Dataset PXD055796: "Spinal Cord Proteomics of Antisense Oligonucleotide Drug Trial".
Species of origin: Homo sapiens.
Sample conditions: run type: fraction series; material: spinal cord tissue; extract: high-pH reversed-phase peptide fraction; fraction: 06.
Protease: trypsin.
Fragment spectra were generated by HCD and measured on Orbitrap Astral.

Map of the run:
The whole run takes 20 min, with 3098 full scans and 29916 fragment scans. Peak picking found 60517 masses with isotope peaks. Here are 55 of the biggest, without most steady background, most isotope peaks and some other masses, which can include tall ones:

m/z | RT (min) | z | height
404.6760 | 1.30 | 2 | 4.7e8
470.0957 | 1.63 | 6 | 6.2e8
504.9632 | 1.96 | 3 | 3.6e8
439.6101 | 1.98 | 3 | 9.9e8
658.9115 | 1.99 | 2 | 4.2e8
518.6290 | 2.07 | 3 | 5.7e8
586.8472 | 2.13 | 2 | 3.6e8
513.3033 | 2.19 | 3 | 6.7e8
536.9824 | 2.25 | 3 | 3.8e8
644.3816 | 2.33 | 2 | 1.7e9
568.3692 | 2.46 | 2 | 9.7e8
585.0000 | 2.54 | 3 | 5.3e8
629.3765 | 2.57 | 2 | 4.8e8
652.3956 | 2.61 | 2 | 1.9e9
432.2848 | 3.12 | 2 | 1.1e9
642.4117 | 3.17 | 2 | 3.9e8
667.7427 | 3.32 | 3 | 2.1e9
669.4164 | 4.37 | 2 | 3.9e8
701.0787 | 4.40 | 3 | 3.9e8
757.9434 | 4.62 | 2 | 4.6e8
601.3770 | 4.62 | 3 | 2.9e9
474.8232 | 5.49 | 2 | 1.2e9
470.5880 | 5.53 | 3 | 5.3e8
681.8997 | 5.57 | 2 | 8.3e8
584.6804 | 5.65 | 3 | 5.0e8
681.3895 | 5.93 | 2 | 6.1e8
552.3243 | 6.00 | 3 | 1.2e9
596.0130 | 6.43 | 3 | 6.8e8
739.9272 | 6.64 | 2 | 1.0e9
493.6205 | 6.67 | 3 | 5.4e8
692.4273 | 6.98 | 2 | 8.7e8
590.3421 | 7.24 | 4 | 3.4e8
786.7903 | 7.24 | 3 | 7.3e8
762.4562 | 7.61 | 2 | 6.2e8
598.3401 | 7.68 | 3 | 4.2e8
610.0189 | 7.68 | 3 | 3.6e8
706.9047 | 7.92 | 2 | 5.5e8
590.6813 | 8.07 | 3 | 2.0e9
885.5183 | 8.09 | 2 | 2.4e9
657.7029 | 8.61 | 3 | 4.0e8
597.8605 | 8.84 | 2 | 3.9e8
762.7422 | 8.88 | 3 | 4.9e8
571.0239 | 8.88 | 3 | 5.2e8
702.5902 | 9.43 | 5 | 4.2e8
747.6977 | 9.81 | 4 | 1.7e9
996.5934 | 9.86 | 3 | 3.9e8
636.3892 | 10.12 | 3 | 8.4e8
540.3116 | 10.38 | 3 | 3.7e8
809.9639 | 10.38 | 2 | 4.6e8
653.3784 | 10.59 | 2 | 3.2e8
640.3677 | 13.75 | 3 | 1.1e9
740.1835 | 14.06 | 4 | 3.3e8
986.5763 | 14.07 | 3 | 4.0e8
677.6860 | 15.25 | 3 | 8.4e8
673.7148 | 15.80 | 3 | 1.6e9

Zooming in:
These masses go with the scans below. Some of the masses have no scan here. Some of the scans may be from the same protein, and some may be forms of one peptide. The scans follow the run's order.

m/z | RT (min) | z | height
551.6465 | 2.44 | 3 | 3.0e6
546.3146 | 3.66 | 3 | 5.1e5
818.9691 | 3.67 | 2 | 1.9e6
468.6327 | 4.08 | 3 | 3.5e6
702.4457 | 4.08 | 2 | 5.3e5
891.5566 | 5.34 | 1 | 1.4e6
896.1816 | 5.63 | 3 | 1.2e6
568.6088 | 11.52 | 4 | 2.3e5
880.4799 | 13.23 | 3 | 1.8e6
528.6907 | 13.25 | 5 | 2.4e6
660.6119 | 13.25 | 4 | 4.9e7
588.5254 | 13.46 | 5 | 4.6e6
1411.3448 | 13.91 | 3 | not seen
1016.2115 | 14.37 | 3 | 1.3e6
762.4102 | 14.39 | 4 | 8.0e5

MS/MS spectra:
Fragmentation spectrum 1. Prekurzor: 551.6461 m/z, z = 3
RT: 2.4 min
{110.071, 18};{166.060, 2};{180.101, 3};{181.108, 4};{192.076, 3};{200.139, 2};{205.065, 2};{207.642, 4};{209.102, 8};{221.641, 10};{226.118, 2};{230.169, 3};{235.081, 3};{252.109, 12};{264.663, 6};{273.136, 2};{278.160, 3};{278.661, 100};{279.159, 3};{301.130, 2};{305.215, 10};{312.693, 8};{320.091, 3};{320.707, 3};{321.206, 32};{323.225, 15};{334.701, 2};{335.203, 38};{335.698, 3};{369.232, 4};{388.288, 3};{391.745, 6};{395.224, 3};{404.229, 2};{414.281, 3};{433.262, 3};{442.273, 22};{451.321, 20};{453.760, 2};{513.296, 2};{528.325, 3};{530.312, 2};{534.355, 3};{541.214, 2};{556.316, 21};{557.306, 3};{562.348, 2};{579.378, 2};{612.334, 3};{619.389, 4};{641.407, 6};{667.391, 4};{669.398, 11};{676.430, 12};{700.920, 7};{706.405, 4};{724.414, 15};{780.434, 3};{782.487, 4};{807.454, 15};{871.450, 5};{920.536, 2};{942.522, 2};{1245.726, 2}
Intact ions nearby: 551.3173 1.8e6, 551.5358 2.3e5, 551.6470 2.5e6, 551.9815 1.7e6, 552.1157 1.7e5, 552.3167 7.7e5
Sequence: [+304.2071]-HNLLM[+15.9949]GDTK[+304.2071] (99%)
Assigned peaks:
{110.071, 18} [imm(H)];{166.060, 2} [n/a];{180.101, 3} [n/a];{181.108, 4} [n/a];{192.076, 3} [n/a];{200.139, 2} [n/a];{205.065, 2} [internal-M[+15.9949]G];{207.642, 4} [n/a];{209.102, 8} [n/a];{221.641, 10} [b(1)²⁺];{226.118, 2} [n/a];{230.169, 3} [n/a];{235.081, 3} [n/a];{252.109, 12} [n/a];{264.663, 6} [n/a];{273.136, 2} [n/a];{278.160, 3} [n/a];{278.661, 100} [b(2)²⁺];{279.159, 3} [n/a];{301.130, 2} [n/a];{305.215, 10} [cleaved tag];{312.693, 8} [n/a];{320.091, 3} [internal-M[+15.9949]GD];{320.707, 3} [n/a];{321.206, 32} [n/a];{323.225, 15} [n/a];{334.701, 2} [n/a];{335.203, 38} [b(3)²⁺];{335.698, 3} [n/a];{369.232, 4} [n/a];{388.288, 3} [n/a];{391.745, 6} [b(4)²⁺];{395.224, 3} [n/a];{404.229, 2} [n/a];{414.281, 3} [a(1)];{433.262, 3} [n/a];{442.273, 22} [b(1)];{451.321, 20} [y(1)];{453.760, 2} [n/a];{513.296, 2} [n/a];{528.325, 3} [a(2)];{530.312, 2} [prec-CH4SO³⁺];{534.355, 3} [y(2)-H2O];{541.214, 2} [n/a];{556.316, 21} [b(2)];{557.306, 3} [n/a];{562.348, 2} [n/a];{579.378, 2} [n/a];{612.334, 3} [n/a];{619.389, 4} [n/a];{641.407, 6} [a(3)];{667.391, 4} [y(3)];{669.398, 11} [b(3)];{676.430, 12} [n/a];{700.920, 7} [n/a];{706.405, 4} [y(4)-H2O];{724.414, 15} [y(4)];{780.434, 3} [n/a];{782.487, 4} [b(4)];{807.454, 15} [y(5)-CH4SO];{871.450, 5} [y(5)];{920.536, 2} [y(6)-CH4SO];{942.522, 2} [n/a];{1245.726, 2} [n/a]

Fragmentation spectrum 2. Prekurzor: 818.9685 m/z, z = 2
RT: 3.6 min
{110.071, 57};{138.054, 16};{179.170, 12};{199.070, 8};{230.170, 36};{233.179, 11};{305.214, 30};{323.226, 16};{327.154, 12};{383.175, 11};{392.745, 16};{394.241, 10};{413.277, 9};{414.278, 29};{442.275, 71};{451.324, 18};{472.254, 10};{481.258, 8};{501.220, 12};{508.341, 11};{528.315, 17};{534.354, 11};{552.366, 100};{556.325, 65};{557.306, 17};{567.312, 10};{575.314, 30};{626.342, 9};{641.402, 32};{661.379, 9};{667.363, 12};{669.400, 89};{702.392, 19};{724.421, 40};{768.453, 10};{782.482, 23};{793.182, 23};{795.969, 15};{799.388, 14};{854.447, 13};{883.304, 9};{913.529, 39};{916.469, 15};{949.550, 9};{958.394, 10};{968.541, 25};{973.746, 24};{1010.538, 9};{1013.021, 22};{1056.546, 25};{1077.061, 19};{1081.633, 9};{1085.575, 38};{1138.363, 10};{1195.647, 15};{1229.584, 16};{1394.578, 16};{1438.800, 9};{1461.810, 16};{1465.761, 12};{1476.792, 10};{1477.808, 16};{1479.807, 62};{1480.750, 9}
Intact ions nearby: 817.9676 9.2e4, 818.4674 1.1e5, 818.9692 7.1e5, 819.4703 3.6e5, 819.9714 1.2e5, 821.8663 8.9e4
Compared with scan 1, this peptide measures about 15.99 Da lighter. Shared peaks include scan 1's b(1), b(2), b(3), b(4), y(1) and y(4).
Sequence: [+304.2071]-HNLLMGDTK[+304.2071] (99%)
Assigned peaks:
{110.071, 57} [imm(H)];{138.054, 16} [n/a];{179.170, 12} [n/a];{199.070, 8} [n/a];{230.170, 36} [n/a];{233.179, 11} [n/a];{305.214, 30} [cleaved tag];{323.226, 16} [n/a];{327.154, 12} [n/a];{383.175, 11} [n/a];{392.745, 16} [n/a];{394.241, 10} [n/a];{413.277, 9} [n/a];{414.278, 29} [a(1)];{442.275, 71} [b(1)];{451.324, 18} [y(1)];{472.254, 10} [n/a];{481.258, 8} [n/a];{501.220, 12} [n/a];{508.341, 11} [n/a];{528.315, 17} [a(2)];{534.354, 11} [y(2)-H2O];{552.366, 100} [y(2)];{556.325, 65} [b(2)];{557.306, 17} [n/a];{567.312, 10} [n/a];{575.314, 30} [n/a];{626.342, 9} [n/a];{641.402, 32} [a(3)];{661.379, 9} [n/a];{667.363, 12} [n/a];{669.400, 89} [b(3)];{702.392, 19} [n/a];{724.421, 40} [y(4)];{768.453, 10} [n/a];{782.482, 23} [b(4)];{793.182, 23} [n/a];{795.969, 15} [n/a];{799.388, 14} [n/a];{854.447, 13} [n/a];{883.304, 9} [n/a];{913.529, 39} [b(5)];{916.469, 15} [n/a];{949.550, 9} [n/a];{958.394, 10} [n/a];{968.541, 25} [y(6)];{973.746, 24} [n/a];{1010.538, 9} [n/a];{1013.021, 22} [n/a];{1056.546, 25} [n/a];{1077.061, 19} [n/a];{1081.633, 9} [y(7)];{1085.575, 38} [b(7)];{1138.363, 10} [n/a];{1195.647, 15} [y(8)];{1229.584, 16} [n/a];{1394.578, 16} [n/a];{1438.800, 9} [n/a];{1461.810, 16} [n/a];{1465.761, 12} [n/a];{1476.792, 10} [n/a];{1477.808, 16} [n/a];{1479.807, 62} [n/a];{1480.750, 9} [n/a]

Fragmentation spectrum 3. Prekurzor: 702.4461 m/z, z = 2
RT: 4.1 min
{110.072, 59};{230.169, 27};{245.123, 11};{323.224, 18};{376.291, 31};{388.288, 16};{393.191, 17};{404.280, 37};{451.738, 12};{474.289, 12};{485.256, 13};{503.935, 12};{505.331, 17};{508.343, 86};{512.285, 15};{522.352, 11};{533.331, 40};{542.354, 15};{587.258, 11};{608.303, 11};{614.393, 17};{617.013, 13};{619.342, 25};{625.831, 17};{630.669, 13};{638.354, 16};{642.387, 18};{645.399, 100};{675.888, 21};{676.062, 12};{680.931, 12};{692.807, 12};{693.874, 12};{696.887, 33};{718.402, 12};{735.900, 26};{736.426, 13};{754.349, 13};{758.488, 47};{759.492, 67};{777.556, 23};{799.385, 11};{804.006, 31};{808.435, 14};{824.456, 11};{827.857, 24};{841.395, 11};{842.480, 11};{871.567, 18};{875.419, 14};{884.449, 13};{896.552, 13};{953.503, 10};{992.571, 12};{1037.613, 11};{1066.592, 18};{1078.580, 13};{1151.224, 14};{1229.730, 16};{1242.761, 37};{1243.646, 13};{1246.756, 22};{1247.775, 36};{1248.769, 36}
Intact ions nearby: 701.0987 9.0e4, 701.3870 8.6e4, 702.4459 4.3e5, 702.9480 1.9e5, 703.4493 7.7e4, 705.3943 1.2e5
Sequence: [+304.2071]-VELIHGK[+304.2071] (95%)
Assigned peaks:
{110.072, 59} [imm(H)];{230.169, 27} [n/a];{245.123, 11} [n/a];{323.224, 18} [n/a];{376.291, 31} [a(1)];{388.288, 16} [n/a];{393.191, 17} [n/a];{404.280, 37} [b(1)];{451.738, 12} [n/a];{474.289, 12} [n/a];{485.256, 13} [n/a];{503.935, 12} [n/a];{505.331, 17} [a(2)];{508.343, 86} [y(2)];{512.285, 15} [n/a];{522.352, 11} [n/a];{533.331, 40} [b(2)];{542.354, 15} [n/a];{587.258, 11} [n/a];{608.303, 11} [n/a];{614.393, 17} [n/a];{617.013, 13} [n/a];{619.342, 25} [n/a];{625.831, 17} [n/a];{630.669, 13} [n/a];{638.354, 16} [n/a];{642.387, 18} [n/a];{645.399, 100} [y(3)];{675.888, 21} [n/a];{676.062, 12} [n/a];{680.931, 12} [n/a];{692.807, 12} [n/a];{693.874, 12} [n/a];{696.887, 33} [n/a];{718.402, 12} [n/a];{735.900, 26} [n/a];{736.426, 13} [n/a];{754.349, 13} [n/a];{758.488, 47} [y(4)];{759.492, 67} [b(4)];{777.556, 23} [n/a];{799.385, 11} [n/a];{804.006, 31} [n/a];{808.435, 14} [n/a];{824.456, 11} [n/a];{827.857, 24} [n/a];{841.395, 11} [n/a];{842.480, 11} [n/a];{871.567, 18} [y(5)];{875.419, 14} [n/a];{884.449, 13} [n/a];{896.552, 13} [b(5)];{953.503, 10} [n/a];{992.571, 12} [n/a];{1037.613, 11} [n/a];{1066.592, 18} [n/a];{1078.580, 13} [n/a];{1151.224, 14} [n/a];{1229.730, 16} [n/a];{1242.761, 37} [n/a];{1243.646, 13} [n/a];{1246.756, 22} [n/a];{1247.775, 36} [n/a];{1248.769, 36} [n/a]

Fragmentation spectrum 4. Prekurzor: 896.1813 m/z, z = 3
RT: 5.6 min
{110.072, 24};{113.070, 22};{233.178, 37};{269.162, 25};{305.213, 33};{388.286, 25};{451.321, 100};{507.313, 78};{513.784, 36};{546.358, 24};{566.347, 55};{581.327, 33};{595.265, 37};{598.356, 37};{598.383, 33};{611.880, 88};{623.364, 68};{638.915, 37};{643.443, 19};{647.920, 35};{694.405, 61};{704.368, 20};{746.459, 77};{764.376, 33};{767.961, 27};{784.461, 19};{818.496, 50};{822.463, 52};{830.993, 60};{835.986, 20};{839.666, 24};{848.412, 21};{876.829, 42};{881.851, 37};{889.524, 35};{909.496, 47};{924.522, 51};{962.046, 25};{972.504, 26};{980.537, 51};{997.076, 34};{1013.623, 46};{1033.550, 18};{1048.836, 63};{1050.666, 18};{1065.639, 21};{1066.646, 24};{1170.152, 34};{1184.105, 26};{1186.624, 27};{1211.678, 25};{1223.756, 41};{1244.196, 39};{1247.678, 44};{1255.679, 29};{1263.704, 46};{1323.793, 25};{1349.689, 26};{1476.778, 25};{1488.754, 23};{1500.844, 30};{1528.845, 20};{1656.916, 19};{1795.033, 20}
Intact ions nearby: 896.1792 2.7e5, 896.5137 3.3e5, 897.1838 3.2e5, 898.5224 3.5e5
Sequence: [+304.2071]-EFK[+304.2071]PLPGR[+0.9840]TAASGAAGDK[+304.2071] (90%)
Assigned peaks:
{110.072, 24} [n/a];{113.070, 22} [n/a];{233.178, 37} [n/a];{269.162, 25} [n/a];{305.213, 33} [cleaved tag];{388.286, 25} [n/a];{451.321, 100} [y(1)];{507.313, 78} [b(3)²⁺];{513.784, 36} [n/a];{546.358, 24} [n/a];{566.347, 55} [y(2)];{581.327, 33} [b(2)];{595.265, 37} [n/a];{598.356, 37} [n/a];{598.383, 33} [n/a];{611.880, 88} [n/a];{623.364, 68} [y(3)];{638.915, 37} [n/a];{643.443, 19} [internal-K[+304.2071]PL];{647.920, 35} [n/a];{694.405, 61} [y(4)];{704.368, 20} [n/a];{746.459, 77} [n/a];{764.376, 33} [n/a];{767.961, 27} [b(8)²⁺];{784.461, 19} [n/a];{818.496, 50} [b(9)²⁺];{822.463, 52} [y(6)];{830.993, 60} [n/a];{835.986, 20} [n/a];{839.666, 24} [n/a];{848.412, 21} [n/a];{876.829, 42} [n/a];{881.851, 37} [n/a];{889.524, 35} [b(11)²⁺];{909.496, 47} [y(7)];{924.522, 51} [b(12)-NH3²⁺];{962.046, 25} [n/a];{972.504, 26} [n/a];{980.537, 51} [y(8)];{997.076, 34} [b(14)²⁺];{1013.623, 46} [b(3)];{1033.550, 18} [y(9)-H2O];{1048.836, 63} [n/a];{1050.666, 18} [n/a];{1065.639, 21} [n/a];{1066.646, 24} [n/a];{1170.152, 34} [n/a];{1184.105, 26} [n/a];{1186.624, 27} [n/a];{1211.678, 25} [n/a];{1223.756, 41} [b(5)];{1244.196, 39} [n/a];{1247.678, 44} [n/a];{1255.679, 29} [n/a];{1263.704, 46} [n/a];{1323.793, 25} [n/a];{1349.689, 26} [y(12)-NH3];{1476.778, 25} [n/a];{1488.754, 23} [n/a];{1500.844, 30} [n/a];{1528.845, 20} [n/a];{1656.916, 19} [y(15)-NH3];{1795.033, 20} [n/a]

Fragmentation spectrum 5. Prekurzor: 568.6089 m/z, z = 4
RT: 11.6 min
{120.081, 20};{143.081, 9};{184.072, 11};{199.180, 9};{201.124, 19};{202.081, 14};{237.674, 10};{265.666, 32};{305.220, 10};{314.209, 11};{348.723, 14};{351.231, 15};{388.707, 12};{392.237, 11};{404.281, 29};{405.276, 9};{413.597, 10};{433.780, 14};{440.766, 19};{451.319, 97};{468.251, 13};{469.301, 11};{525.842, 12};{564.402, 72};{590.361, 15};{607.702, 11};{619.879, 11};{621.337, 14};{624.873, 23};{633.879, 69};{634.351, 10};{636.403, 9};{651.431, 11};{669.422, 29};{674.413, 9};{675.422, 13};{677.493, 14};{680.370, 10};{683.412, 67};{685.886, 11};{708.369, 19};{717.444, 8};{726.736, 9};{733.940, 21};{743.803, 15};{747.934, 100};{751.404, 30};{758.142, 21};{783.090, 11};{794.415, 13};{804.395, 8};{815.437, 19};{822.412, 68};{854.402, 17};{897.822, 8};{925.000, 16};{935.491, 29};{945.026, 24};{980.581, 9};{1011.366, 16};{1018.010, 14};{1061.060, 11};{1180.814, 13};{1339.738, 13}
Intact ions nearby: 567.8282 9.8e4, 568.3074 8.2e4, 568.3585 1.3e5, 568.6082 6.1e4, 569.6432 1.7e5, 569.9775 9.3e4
Sequence: [+304.2071]-K[+304.2071]EALESVEVLIK[+304.2071] via the M+1 peak (99%)
Assigned peaks:
{120.081, 20} [n/a];{143.081, 9} [n/a];{184.072, 11} [n/a];{199.180, 9} [n/a];{201.124, 19} [n/a];{202.081, 14} [n/a];{237.674, 10} [n/a];{265.666, 32} [n/a];{305.220, 10} [n/a];{314.209, 11} [n/a];{348.723, 14} [n/a];{351.231, 15} [n/a];{388.707, 12} [n/a];{392.237, 11} [n/a];{404.281, 29} [n/a];{405.276, 9} [n/a];{413.597, 10} [n/a];{433.780, 14} [b(2)²⁺];{440.766, 19} [n/a];{451.319, 97} [y(1)];{468.251, 13} [n/a];{469.301, 11} [b(3)²⁺];{525.842, 12} [b(4)²⁺];{564.402, 72} [y(2)];{590.361, 15} [b(5)²⁺];{607.702, 11} [n/a];{619.879, 11} [n/a];{621.337, 14} [n/a];{624.873, 23} [b(6)-H2O²⁺];{633.879, 69} [b(6)²⁺];{634.351, 10} [n/a];{636.403, 9} [n/a];{651.431, 11} [n/a];{669.422, 29} [n/a];{674.413, 9} [b(7)-H2O²⁺];{675.422, 13} [n/a];{677.493, 14} [n/a];{680.370, 10} [n/a];{683.412, 67} [b(7)²⁺];{685.886, 11} [n/a];{708.369, 19} [n/a];{717.444, 8} [n/a];{726.736, 9} [n/a];{733.940, 21} [n/a];{743.803, 15} [n/a];{747.934, 100} [b(8)²⁺];{751.404, 30} [n/a];{758.142, 21} [n/a];{783.090, 11} [n/a];{794.415, 13} [n/a];{804.395, 8} [n/a];{815.437, 19} [n/a];{822.412, 68} [n/a];{854.402, 17} [n/a];{897.822, 8} [n/a];{925.000, 16} [n/a];{935.491, 29} [n/a];{945.026, 24} [n/a];{980.581, 9} [n/a];{1011.366, 16} [n/a];{1018.010, 14} [n/a];{1061.060, 11} [n/a];{1180.814, 13} [n/a];{1339.738, 13} [n/a]

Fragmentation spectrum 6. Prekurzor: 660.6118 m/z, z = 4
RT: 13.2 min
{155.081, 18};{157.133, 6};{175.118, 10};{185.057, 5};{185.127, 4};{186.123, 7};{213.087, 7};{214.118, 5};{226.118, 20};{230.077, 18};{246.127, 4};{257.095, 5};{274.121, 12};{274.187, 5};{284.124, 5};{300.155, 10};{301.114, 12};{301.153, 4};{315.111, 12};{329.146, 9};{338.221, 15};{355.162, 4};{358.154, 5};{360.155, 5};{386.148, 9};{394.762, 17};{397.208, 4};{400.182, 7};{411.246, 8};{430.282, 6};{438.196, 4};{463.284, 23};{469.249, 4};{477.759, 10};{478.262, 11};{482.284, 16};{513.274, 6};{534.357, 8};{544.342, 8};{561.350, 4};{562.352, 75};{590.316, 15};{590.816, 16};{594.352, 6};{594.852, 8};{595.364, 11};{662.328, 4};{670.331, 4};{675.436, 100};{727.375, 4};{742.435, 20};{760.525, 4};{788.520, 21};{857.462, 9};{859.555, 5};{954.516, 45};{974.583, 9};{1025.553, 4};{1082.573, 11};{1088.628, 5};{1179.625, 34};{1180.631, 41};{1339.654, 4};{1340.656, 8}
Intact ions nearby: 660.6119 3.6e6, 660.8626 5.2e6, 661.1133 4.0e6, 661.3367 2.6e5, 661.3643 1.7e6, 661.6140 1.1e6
Sequence: [+304.2071]-GTVLLADNVIC[+57.0215]PGAPDFLAHVR (99%)
Assigned peaks:
{155.081, 18} [internal-PG];{157.133, 6} [internal-LA-CO];{175.118, 10} [y(1)];{185.057, 5} [n/a];{185.127, 4} [internal-LA];{186.123, 7} [internal-NV-CO];{213.087, 7} [internal-PD];{214.118, 5} [internal-NV];{226.118, 20} [internal-PGA];{230.077, 18} [internal-DN];{246.127, 4} [internal-IC[+57.0215]-CO];{257.095, 5} [n/a];{274.121, 12} [internal-IC[+57.0215]];{274.187, 5} [y(2)];{284.124, 5} [internal-APD];{300.155, 10} [internal-LAD];{301.114, 12} [internal-ADN];{301.153, 4} [n/a];{315.111, 12} [internal-C[+57.0215]PG];{329.146, 9} [internal-DNV];{338.221, 15} [n/a];{355.162, 4} [n/a];{358.154, 5} [n/a];{360.155, 5} [internal-PDF];{386.148, 9} [internal-C[+57.0215]PGA];{394.762, 17} [n/a];{397.208, 4} [n/a];{400.182, 7} [internal-ADNV];{411.246, 8} [y(3)];{430.282, 6} [n/a];{438.196, 4} [internal-PGAPD];{463.284, 23} [b(2)];{469.249, 4} [y(8)-NH3²⁺];{477.759, 10} [y(8)²⁺];{478.262, 11} [y(8)²⁺ iso1];{482.284, 16} [y(4)];{513.274, 6} [y(9)²⁺];{534.357, 8} [a(3)];{544.342, 8} [b(3)-H2O];{561.350, 4} [n/a];{562.352, 75} [b(3)];{590.316, 15} [y(11)²⁺];{590.816, 16} [y(11)²⁺ iso1];{594.352, 6} [n/a];{594.852, 8} [n/a];{595.364, 11} [y(5)];{662.328, 4} [n/a];{670.331, 4} [y(12)²⁺];{675.436, 100} [b(4)];{727.375, 4} [n/a];{742.435, 20} [y(6)];{760.525, 4} [a(5)];{788.520, 21} [b(5)];{857.462, 9} [y(7)];{859.555, 5} [b(6)];{954.516, 45} [y(8)];{974.583, 9} [b(7)];{1025.553, 4} [y(9)];{1082.573, 11} [y(10)];{1088.628, 5} [b(8)];{1179.625, 34} [y(11)];{1180.631, 41} [y(11) iso1];{1339.654, 4} [y(12)];{1340.656, 8} [n/a]

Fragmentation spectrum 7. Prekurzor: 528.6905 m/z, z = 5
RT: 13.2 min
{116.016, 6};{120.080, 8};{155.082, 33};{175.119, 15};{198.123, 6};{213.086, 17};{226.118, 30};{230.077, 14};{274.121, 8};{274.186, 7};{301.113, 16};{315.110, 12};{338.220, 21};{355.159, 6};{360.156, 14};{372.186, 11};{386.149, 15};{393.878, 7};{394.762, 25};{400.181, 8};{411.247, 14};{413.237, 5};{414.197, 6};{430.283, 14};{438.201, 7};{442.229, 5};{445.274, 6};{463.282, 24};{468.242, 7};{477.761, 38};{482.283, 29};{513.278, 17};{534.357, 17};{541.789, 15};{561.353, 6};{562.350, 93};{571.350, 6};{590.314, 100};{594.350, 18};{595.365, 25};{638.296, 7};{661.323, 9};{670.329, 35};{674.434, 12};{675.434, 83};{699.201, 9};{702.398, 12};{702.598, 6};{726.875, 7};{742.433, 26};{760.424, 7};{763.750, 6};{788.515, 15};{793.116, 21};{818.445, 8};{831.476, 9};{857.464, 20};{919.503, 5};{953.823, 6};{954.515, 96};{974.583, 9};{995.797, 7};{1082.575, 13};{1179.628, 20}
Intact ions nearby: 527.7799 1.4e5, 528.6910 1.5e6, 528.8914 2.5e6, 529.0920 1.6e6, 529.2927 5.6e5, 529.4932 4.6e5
Same neutral mass as scan 6, at another charge and at about the same time. The peaks in common include that scan's y(7), y(8), y(8)²⁺, y(9)²⁺, y(10), y(11), y(11)²⁺ and y(12)²⁺.
Sequence: [+304.2071]-GTVLLADNVIC[+57.0215]PGAPDFLAHVR (99%)
Assigned peaks:
{116.016, 6} [n/a];{120.080, 8} [imm(F)];{155.082, 33} [internal-PG];{175.119, 15} [y(1)];{198.123, 6} [n/a];{213.086, 17} [internal-PD];{226.118, 30} [internal-PGA];{230.077, 14} [internal-DN];{274.121, 8} [internal-IC[+57.0215]];{274.186, 7} [y(2)];{301.113, 16} [internal-ADN];{315.110, 12} [internal-C[+57.0215]PG];{338.220, 21} [n/a];{355.159, 6} [n/a];{360.156, 14} [internal-PDF];{372.186, 11} [n/a];{386.149, 15} [internal-C[+57.0215]PGA];{393.878, 7} [y(11)³⁺];{394.762, 25} [n/a];{400.181, 8} [internal-ADNV];{411.247, 14} [y(3)];{413.237, 5} [internal-LLAD];{414.197, 6} [internal-LADN];{430.283, 14} [n/a];{438.201, 7} [n/a];{442.229, 5} [internal-DNVI];{445.274, 6} [b(2)-H2O];{463.282, 24} [b(2)];{468.242, 7} [n/a];{477.761, 38} [y(8)²⁺];{482.283, 29} [y(4)];{513.278, 17} [y(9)²⁺];{534.357, 17} [a(3)];{541.789, 15} [y(10)²⁺];{561.353, 6} [n/a];{562.350, 93} [b(3)];{571.350, 6} [n/a];{590.314, 100} [y(11)²⁺];{594.350, 18} [n/a];{595.365, 25} [y(5)];{638.296, 7} [n/a];{661.323, 9} [y(12)-H2O²⁺];{670.329, 35} [y(12)²⁺];{674.434, 12} [n/a];{675.434, 83} [b(4)];{699.201, 9} [n/a];{702.398, 12} [n/a];{702.598, 6} [n/a];{726.875, 7} [y(13)²⁺];{742.433, 26} [y(6)];{760.424, 7} [n/a];{763.750, 6} [n/a];{788.515, 15} [b(5)];{793.116, 21} [n/a];{818.445, 8} [n/a];{831.476, 9} [n/a];{857.464, 20} [y(7)];{919.503, 5} [n/a];{953.823, 6} [n/a];{954.515, 96} [y(8)];{974.583, 9} [b(7)];{995.797, 7} [n/a];{1082.575, 13} [y(10)];{1179.628, 20} [y(11)]

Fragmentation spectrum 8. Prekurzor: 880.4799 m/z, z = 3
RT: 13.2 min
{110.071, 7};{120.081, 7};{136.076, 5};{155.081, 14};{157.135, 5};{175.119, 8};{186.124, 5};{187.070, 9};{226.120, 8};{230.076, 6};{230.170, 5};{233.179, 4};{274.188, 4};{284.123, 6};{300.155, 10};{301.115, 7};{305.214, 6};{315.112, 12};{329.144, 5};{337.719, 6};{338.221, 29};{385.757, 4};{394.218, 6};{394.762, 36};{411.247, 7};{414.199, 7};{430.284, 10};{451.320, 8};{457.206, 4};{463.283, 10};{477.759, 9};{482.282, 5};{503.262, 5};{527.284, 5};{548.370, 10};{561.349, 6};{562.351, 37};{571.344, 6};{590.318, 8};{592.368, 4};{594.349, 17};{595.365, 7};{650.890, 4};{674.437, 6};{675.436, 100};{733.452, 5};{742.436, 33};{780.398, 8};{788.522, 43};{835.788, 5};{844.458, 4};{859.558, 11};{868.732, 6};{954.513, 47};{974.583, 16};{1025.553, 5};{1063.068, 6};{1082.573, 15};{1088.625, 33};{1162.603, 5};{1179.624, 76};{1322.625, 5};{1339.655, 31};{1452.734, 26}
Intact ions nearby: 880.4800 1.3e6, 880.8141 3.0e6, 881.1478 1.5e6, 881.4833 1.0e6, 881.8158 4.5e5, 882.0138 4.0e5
The same neutral mass as scan 6, at another charge and at about the same time. The peaks in common include scan 6's y(6), y(8), y(8)²⁺, y(9), y(10), y(11), y(11)²⁺ and y(12).
Sequence: [+304.2071]-GTVLLADNVIC[+57.0215]PGAPDFLAHVR (99%)
Assigned peaks:
{110.071, 7} [imm(H)];{120.081, 7} [imm(F)];{136.076, 5} [n/a];{155.081, 14} [internal-PG];{157.135, 5} [n/a];{175.119, 8} [y(1)];{186.124, 5} [n/a];{187.070, 9} [internal-AD];{226.120, 8} [internal-PGA];{230.076, 6} [internal-DN];{230.170, 5} [n/a];{233.179, 4} [n/a];{274.188, 4} [y(2)];{284.123, 6} [internal-APD];{300.155, 10} [internal-LAD];{301.115, 7} [internal-ADN];{305.214, 6} [cleaved tag];{315.112, 12} [internal-C[+57.0215]PG];{329.144, 5} [internal-DNV];{337.719, 6} [n/a];{338.221, 29} [n/a];{385.757, 4} [n/a];{394.218, 6} [y(3)-NH3];{394.762, 36} [n/a];{411.247, 7} [y(3)];{414.199, 7} [internal-LADN];{430.284, 10} [n/a];{451.320, 8} [n/a];{457.206, 4} [n/a];{463.283, 10} [b(2)];{477.759, 9} [y(8)²⁺];{482.282, 5} [y(4)];{503.262, 5} [n/a];{527.284, 5} [n/a];{548.370, 10} [n/a];{561.349, 6} [n/a];{562.351, 37} [b(3)];{571.344, 6} [n/a];{590.318, 8} [y(11)²⁺];{592.368, 4} [n/a];{594.349, 17} [n/a];{595.365, 7} [y(5)];{650.890, 4} [n/a];{674.437, 6} [n/a];{675.436, 100} [b(4)];{733.452, 5} [n/a];{742.436, 33} [y(6)];{780.398, 8} [n/a];{788.522, 43} [b(5)];{835.788, 5} [n/a];{844.458, 4} [n/a];{859.558, 11} [b(6)];{868.732, 6} [n/a];{954.513, 47} [y(8)];{974.583, 16} [b(7)];{1025.553, 5} [y(9)];{1063.068, 6} [n/a];{1082.573, 15} [y(10)];{1088.625, 33} [b(8)];{1162.603, 5} [y(11)-NH3];{1179.624, 76} [y(11)];{1322.625, 5} [y(12)-NH3];{1339.655, 31} [y(12)];{1452.734, 26} [y(13)]

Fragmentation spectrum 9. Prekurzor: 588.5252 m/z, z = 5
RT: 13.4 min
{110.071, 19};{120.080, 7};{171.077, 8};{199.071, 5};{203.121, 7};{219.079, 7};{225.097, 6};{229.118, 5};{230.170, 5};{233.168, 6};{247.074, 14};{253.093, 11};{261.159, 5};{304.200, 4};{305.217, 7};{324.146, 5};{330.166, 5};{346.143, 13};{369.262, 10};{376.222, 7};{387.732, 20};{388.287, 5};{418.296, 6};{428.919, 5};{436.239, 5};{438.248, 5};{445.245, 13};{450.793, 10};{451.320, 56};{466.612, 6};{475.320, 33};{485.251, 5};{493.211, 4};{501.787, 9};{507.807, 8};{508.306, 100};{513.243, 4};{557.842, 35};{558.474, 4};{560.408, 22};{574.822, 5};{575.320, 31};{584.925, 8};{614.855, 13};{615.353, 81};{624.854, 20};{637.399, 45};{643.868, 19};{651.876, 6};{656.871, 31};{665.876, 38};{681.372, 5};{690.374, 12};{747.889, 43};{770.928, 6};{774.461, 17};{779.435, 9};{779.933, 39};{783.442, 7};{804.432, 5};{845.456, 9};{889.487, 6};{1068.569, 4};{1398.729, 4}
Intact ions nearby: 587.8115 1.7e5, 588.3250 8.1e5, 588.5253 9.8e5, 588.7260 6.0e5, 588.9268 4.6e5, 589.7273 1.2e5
Sequence: [+304.2071]-K[+304.2071]YDVDTLDMVFLDHWK[+304.2071] via the M+1 peak (99%)
Assigned peaks:
{110.071, 19} [imm(H)];{120.080, 7} [imm(F)];{171.077, 8} [n/a];{199.071, 5} [n/a];{203.121, 7} [n/a];{219.079, 7} [internal-DM-CO];{225.097, 6} [internal-DH-CO];{229.118, 5} [internal-LD];{230.170, 5} [n/a];{233.168, 6} [n/a];{247.074, 14} [internal-DM];{253.093, 11} [internal-DH];{261.159, 5} [internal-FL];{304.200, 4} [n/a];{305.217, 7} [cleaved tag];{324.146, 5} [internal-HW];{330.166, 5} [internal-DTL];{346.143, 13} [internal-DMV];{369.262, 10} [b(1)²⁺];{376.222, 7} [n/a];{387.732, 20} [y(3)²⁺];{388.287, 5} [n/a];{418.296, 6} [n/a];{428.919, 5} [n/a];{436.239, 5} [y(4)-H2O²⁺];{438.248, 5} [n/a];{445.245, 13} [y(4)²⁺];{450.793, 10} [b(2)²⁺];{451.320, 56} [y(1)];{466.612, 6} [n/a];{475.320, 33} [n/a];{485.251, 5} [n/a];{493.211, 4} [internal-DMVF];{501.787, 9} [y(5)²⁺];{507.807, 8} [n/a];{508.306, 100} [b(3)²⁺];{513.243, 4} [internal-FLDH];{557.842, 35} [b(4)²⁺];{558.474, 4} [n/a];{560.408, 22} [n/a];{574.822, 5} [n/a];{575.320, 31} [y(6)²⁺];{584.925, 8} [prec-NH3⁵⁺];{614.855, 13} [n/a];{615.353, 81} [b(5)²⁺];{624.854, 20} [y(7)²⁺];{637.399, 45} [y(2)];{643.868, 19} [n/a];{651.876, 6} [n/a];{656.871, 31} [b(6)-H2O²⁺];{665.876, 38} [b(6)²⁺];{681.372, 5} [y(8)-H2O²⁺];{690.374, 12} [y(8)²⁺];{747.889, 43} [y(9)²⁺];{770.928, 6} [b(8)-H2O²⁺];{774.461, 17} [y(3)];{779.435, 9} [n/a];{779.933, 39} [b(8)²⁺];{783.442, 7} [n/a];{804.432, 5} [y(10)²⁺];{845.456, 9} [b(9)²⁺];{889.487, 6} [y(4)];{1068.569, 4} [n/a];{1398.729, 4} [n/a]

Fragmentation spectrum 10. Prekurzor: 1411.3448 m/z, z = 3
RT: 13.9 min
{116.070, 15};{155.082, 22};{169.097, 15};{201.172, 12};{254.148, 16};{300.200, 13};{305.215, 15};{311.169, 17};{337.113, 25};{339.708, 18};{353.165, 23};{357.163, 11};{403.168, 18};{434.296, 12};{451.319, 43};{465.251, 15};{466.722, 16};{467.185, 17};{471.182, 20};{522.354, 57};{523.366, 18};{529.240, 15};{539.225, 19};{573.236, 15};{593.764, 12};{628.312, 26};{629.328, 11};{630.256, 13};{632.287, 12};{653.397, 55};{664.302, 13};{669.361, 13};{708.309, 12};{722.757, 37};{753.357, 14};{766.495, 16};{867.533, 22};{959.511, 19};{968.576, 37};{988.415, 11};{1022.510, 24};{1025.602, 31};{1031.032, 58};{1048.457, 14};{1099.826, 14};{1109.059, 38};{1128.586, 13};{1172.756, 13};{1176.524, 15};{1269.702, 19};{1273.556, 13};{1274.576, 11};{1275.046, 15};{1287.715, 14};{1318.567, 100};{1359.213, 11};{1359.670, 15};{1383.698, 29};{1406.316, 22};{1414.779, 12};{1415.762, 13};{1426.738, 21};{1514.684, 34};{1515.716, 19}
Sequence: [+304.2071]-C[+57.0215]WSSDTYNPVPGVMDGVPSANNYQGGFGTTLMAK[+304.2071] via the M+2 peak (90%)
Assigned peaks:
{116.070, 15} [n/a];{155.082, 22} [internal-PG];{169.097, 15} [n/a];{201.172, 12} [n/a];{254.148, 16} [internal-VPG];{300.200, 13} [n/a];{305.215, 15} [cleaved tag];{311.169, 17} [internal-NPV];{337.113, 25} [n/a];{339.708, 18} [n/a];{353.165, 23} [n/a];{357.163, 11} [n/a];{403.168, 18} [n/a];{434.296, 12} [y(1)-NH3];{451.319, 43} [y(1)];{465.251, 15} [b(1)];{466.722, 16} [n/a];{467.185, 17} [n/a];{471.182, 20} [n/a];{522.354, 57} [y(2)];{523.366, 18} [n/a];{529.240, 15} [n/a];{539.225, 19} [n/a];{573.236, 15} [n/a];{593.764, 12} [n/a];{628.312, 26} [n/a];{629.328, 11} [n/a];{630.256, 13} [n/a];{632.287, 12} [n/a];{653.397, 55} [y(3)];{664.302, 13} [n/a];{669.361, 13} [n/a];{708.309, 12} [n/a];{722.757, 37} [n/a];{753.357, 14} [n/a];{766.495, 16} [y(4)];{867.533, 22} [y(5)];{959.511, 19} [n/a];{968.576, 37} [y(6)];{988.415, 11} [n/a];{1022.510, 24} [y(17)-NH3²⁺];{1025.602, 31} [y(7)];{1031.032, 58} [y(17)²⁺];{1048.457, 14} [n/a];{1099.826, 14} [n/a];{1109.059, 38} [y(19)²⁺];{1128.586, 13} [n/a];{1172.756, 13} [n/a];{1176.524, 15} [n/a];{1269.702, 19} [y(10)-NH3];{1273.556, 13} [n/a];{1274.576, 11} [n/a];{1275.046, 15} [n/a];{1287.715, 14} [n/a];{1318.567, 100} [b(8)];{1359.213, 11} [n/a];{1359.670, 15} [n/a];{1383.698, 29} [n/a];{1406.316, 22} [n/a];{1414.779, 12} [y(11)];{1415.762, 13} [n/a];{1426.738, 21} [n/a];{1514.684, 34} [b(10)];{1515.716, 19} [n/a]

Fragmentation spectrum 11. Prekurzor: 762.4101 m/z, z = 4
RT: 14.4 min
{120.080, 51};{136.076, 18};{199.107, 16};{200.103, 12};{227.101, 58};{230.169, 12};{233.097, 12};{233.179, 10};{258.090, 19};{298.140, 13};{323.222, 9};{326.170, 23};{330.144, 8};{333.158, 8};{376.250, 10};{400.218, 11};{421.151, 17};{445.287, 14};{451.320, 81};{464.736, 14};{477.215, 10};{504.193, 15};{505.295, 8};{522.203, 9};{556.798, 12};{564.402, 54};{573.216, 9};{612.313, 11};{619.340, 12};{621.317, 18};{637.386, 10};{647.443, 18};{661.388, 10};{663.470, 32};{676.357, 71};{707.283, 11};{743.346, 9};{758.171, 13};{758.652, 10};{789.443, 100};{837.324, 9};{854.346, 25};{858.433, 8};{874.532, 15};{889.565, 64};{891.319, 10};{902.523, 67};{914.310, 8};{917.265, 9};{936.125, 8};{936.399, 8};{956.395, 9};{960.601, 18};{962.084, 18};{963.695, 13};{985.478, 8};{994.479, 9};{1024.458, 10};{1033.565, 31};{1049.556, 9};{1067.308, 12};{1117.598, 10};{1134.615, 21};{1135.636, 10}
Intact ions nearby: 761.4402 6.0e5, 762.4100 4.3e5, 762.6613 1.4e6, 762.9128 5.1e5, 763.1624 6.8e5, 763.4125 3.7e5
Sequence: [+304.2071]-AENGLLMTPC[+57.0215]YTANFVAPEVLK[+304.2071] (99%)
Assigned peaks:
{120.080, 51} [imm(F)];{136.076, 18} [imm(Y)];{199.107, 16} [internal-TP];{200.103, 12} [n/a];{227.101, 58} [internal-PE];{230.169, 12} [n/a];{233.097, 12} [internal-MT];{233.179, 10} [n/a];{258.090, 19} [internal-PC[+57.0215]];{298.140, 13} [internal-APE];{323.222, 9} [n/a];{326.170, 23} [internal-PEV];{330.144, 8} [n/a];{333.158, 8} [n/a];{376.250, 10} [b(1)];{400.218, 11} [n/a];{421.151, 17} [internal-PC[+57.0215]Y];{445.287, 14} [y(5)²⁺];{451.320, 81} [y(1)];{464.736, 14} [n/a];{477.215, 10} [n/a];{504.193, 15} [n/a];{505.295, 8} [b(2)];{522.203, 9} [internal-TPC[+57.0215]Y];{556.798, 12} [n/a];{564.402, 54} [y(2)];{573.216, 9} [n/a];{612.313, 11} [n/a];{619.340, 12} [b(3)];{621.317, 18} [n/a];{637.386, 10} [n/a];{647.443, 18} [n/a];{661.388, 10} [n/a];{663.470, 32} [y(3)];{676.357, 71} [b(4)];{707.283, 11} [internal-PC[+57.0215]YTAN];{743.346, 9} [n/a];{758.171, 13} [n/a];{758.652, 10} [n/a];{789.443, 100} [b(5)];{837.324, 9} [n/a];{854.346, 25} [n/a];{858.433, 8} [n/a];{874.532, 15} [a(6)];{889.565, 64} [y(5)];{891.319, 10} [n/a];{902.523, 67} [b(6)];{914.310, 8} [n/a];{917.265, 9} [n/a];{936.125, 8} [n/a];{936.399, 8} [n/a];{956.395, 9} [n/a];{960.601, 18} [y(6)];{962.084, 18} [n/a];{963.695, 13} [n/a];{985.478, 8} [n/a];{994.479, 9} [n/a];{1024.458, 10} [n/a];{1033.565, 31} [b(7)];{1049.556, 9} [n/a];{1067.308, 12} [n/a];{1117.598, 10} [n/a];{1134.615, 21} [b(8)];{1135.636, 10} [n/a]

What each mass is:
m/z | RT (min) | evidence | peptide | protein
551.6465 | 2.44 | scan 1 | [+304.2071]-HNLLM[+15.9949]GDTK[+304.2071] | COMT
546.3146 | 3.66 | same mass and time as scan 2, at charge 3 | [+304.2071]-HNLLMGDTK[+304.2071] | COMT
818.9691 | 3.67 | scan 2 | [+304.2071]-HNLLMGDTK[+304.2071] | COMT
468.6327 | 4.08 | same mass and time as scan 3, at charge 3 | [+304.2071]-VELIHGK[+304.2071] | CKAP5
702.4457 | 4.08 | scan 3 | [+304.2071]-VELIHGK[+304.2071] | CKAP5
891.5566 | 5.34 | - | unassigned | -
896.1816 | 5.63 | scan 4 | [+304.2071]-EFK[+304.2071]PLPGR[+0.9840]TAASGAAGDK[+304.2071] | CKAP5
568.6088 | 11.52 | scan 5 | [+304.2071]-K[+304.2071]EALESVEVLIK[+304.2071] via the M+1 peak | CKAP5
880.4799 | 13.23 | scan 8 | [+304.2071]-GTVLLADNVIC[+57.0215]PGAPDFLAHVR | COMT
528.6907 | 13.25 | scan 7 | [+304.2071]-GTVLLADNVIC[+57.0215]PGAPDFLAHVR | COMT
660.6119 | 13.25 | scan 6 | [+304.2071]-GTVLLADNVIC[+57.0215]PGAPDFLAHVR | COMT
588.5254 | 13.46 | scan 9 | [+304.2071]-K[+304.2071]YDVDTLDMVFLDHWK[+304.2071] via the M+1 peak | COMT
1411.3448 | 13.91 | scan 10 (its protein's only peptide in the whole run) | [+304.2071]-C[+57.0215]WSSDTYNPVPGVMDGVPSANNYQGGFGTTLMAK[+304.2071] via the M+2 peak | HIBADH (rests on one peptide)
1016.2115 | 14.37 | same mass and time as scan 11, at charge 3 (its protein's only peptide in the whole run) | [+304.2071]-AENGLLMTPC[+57.0215]YTANFVAPEVLK[+304.2071] | RPS6KA1 (or a close relative) (rests on one peptide)
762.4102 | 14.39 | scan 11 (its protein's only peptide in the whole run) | [+304.2071]-AENGLLMTPC[+57.0215]YTANFVAPEVLK[+304.2071] | RPS6KA1 (or a close relative) (rests on one peptide)

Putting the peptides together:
- Scans 1, 2, 6, 7, 8 and 9: 3 peptides of Catechol O-methyltransferase (COMT, P21964). These scans cover residues 47-55, 179-194 and 213-234 of its 271 residues.
- Scans 3, 4 and 5: 3 peptides of Cytoskeleton-associated protein 5 (CKAP5, Q14008). These scans cover residues 297-308, 497-503 and 513-530 of its 2032 residues.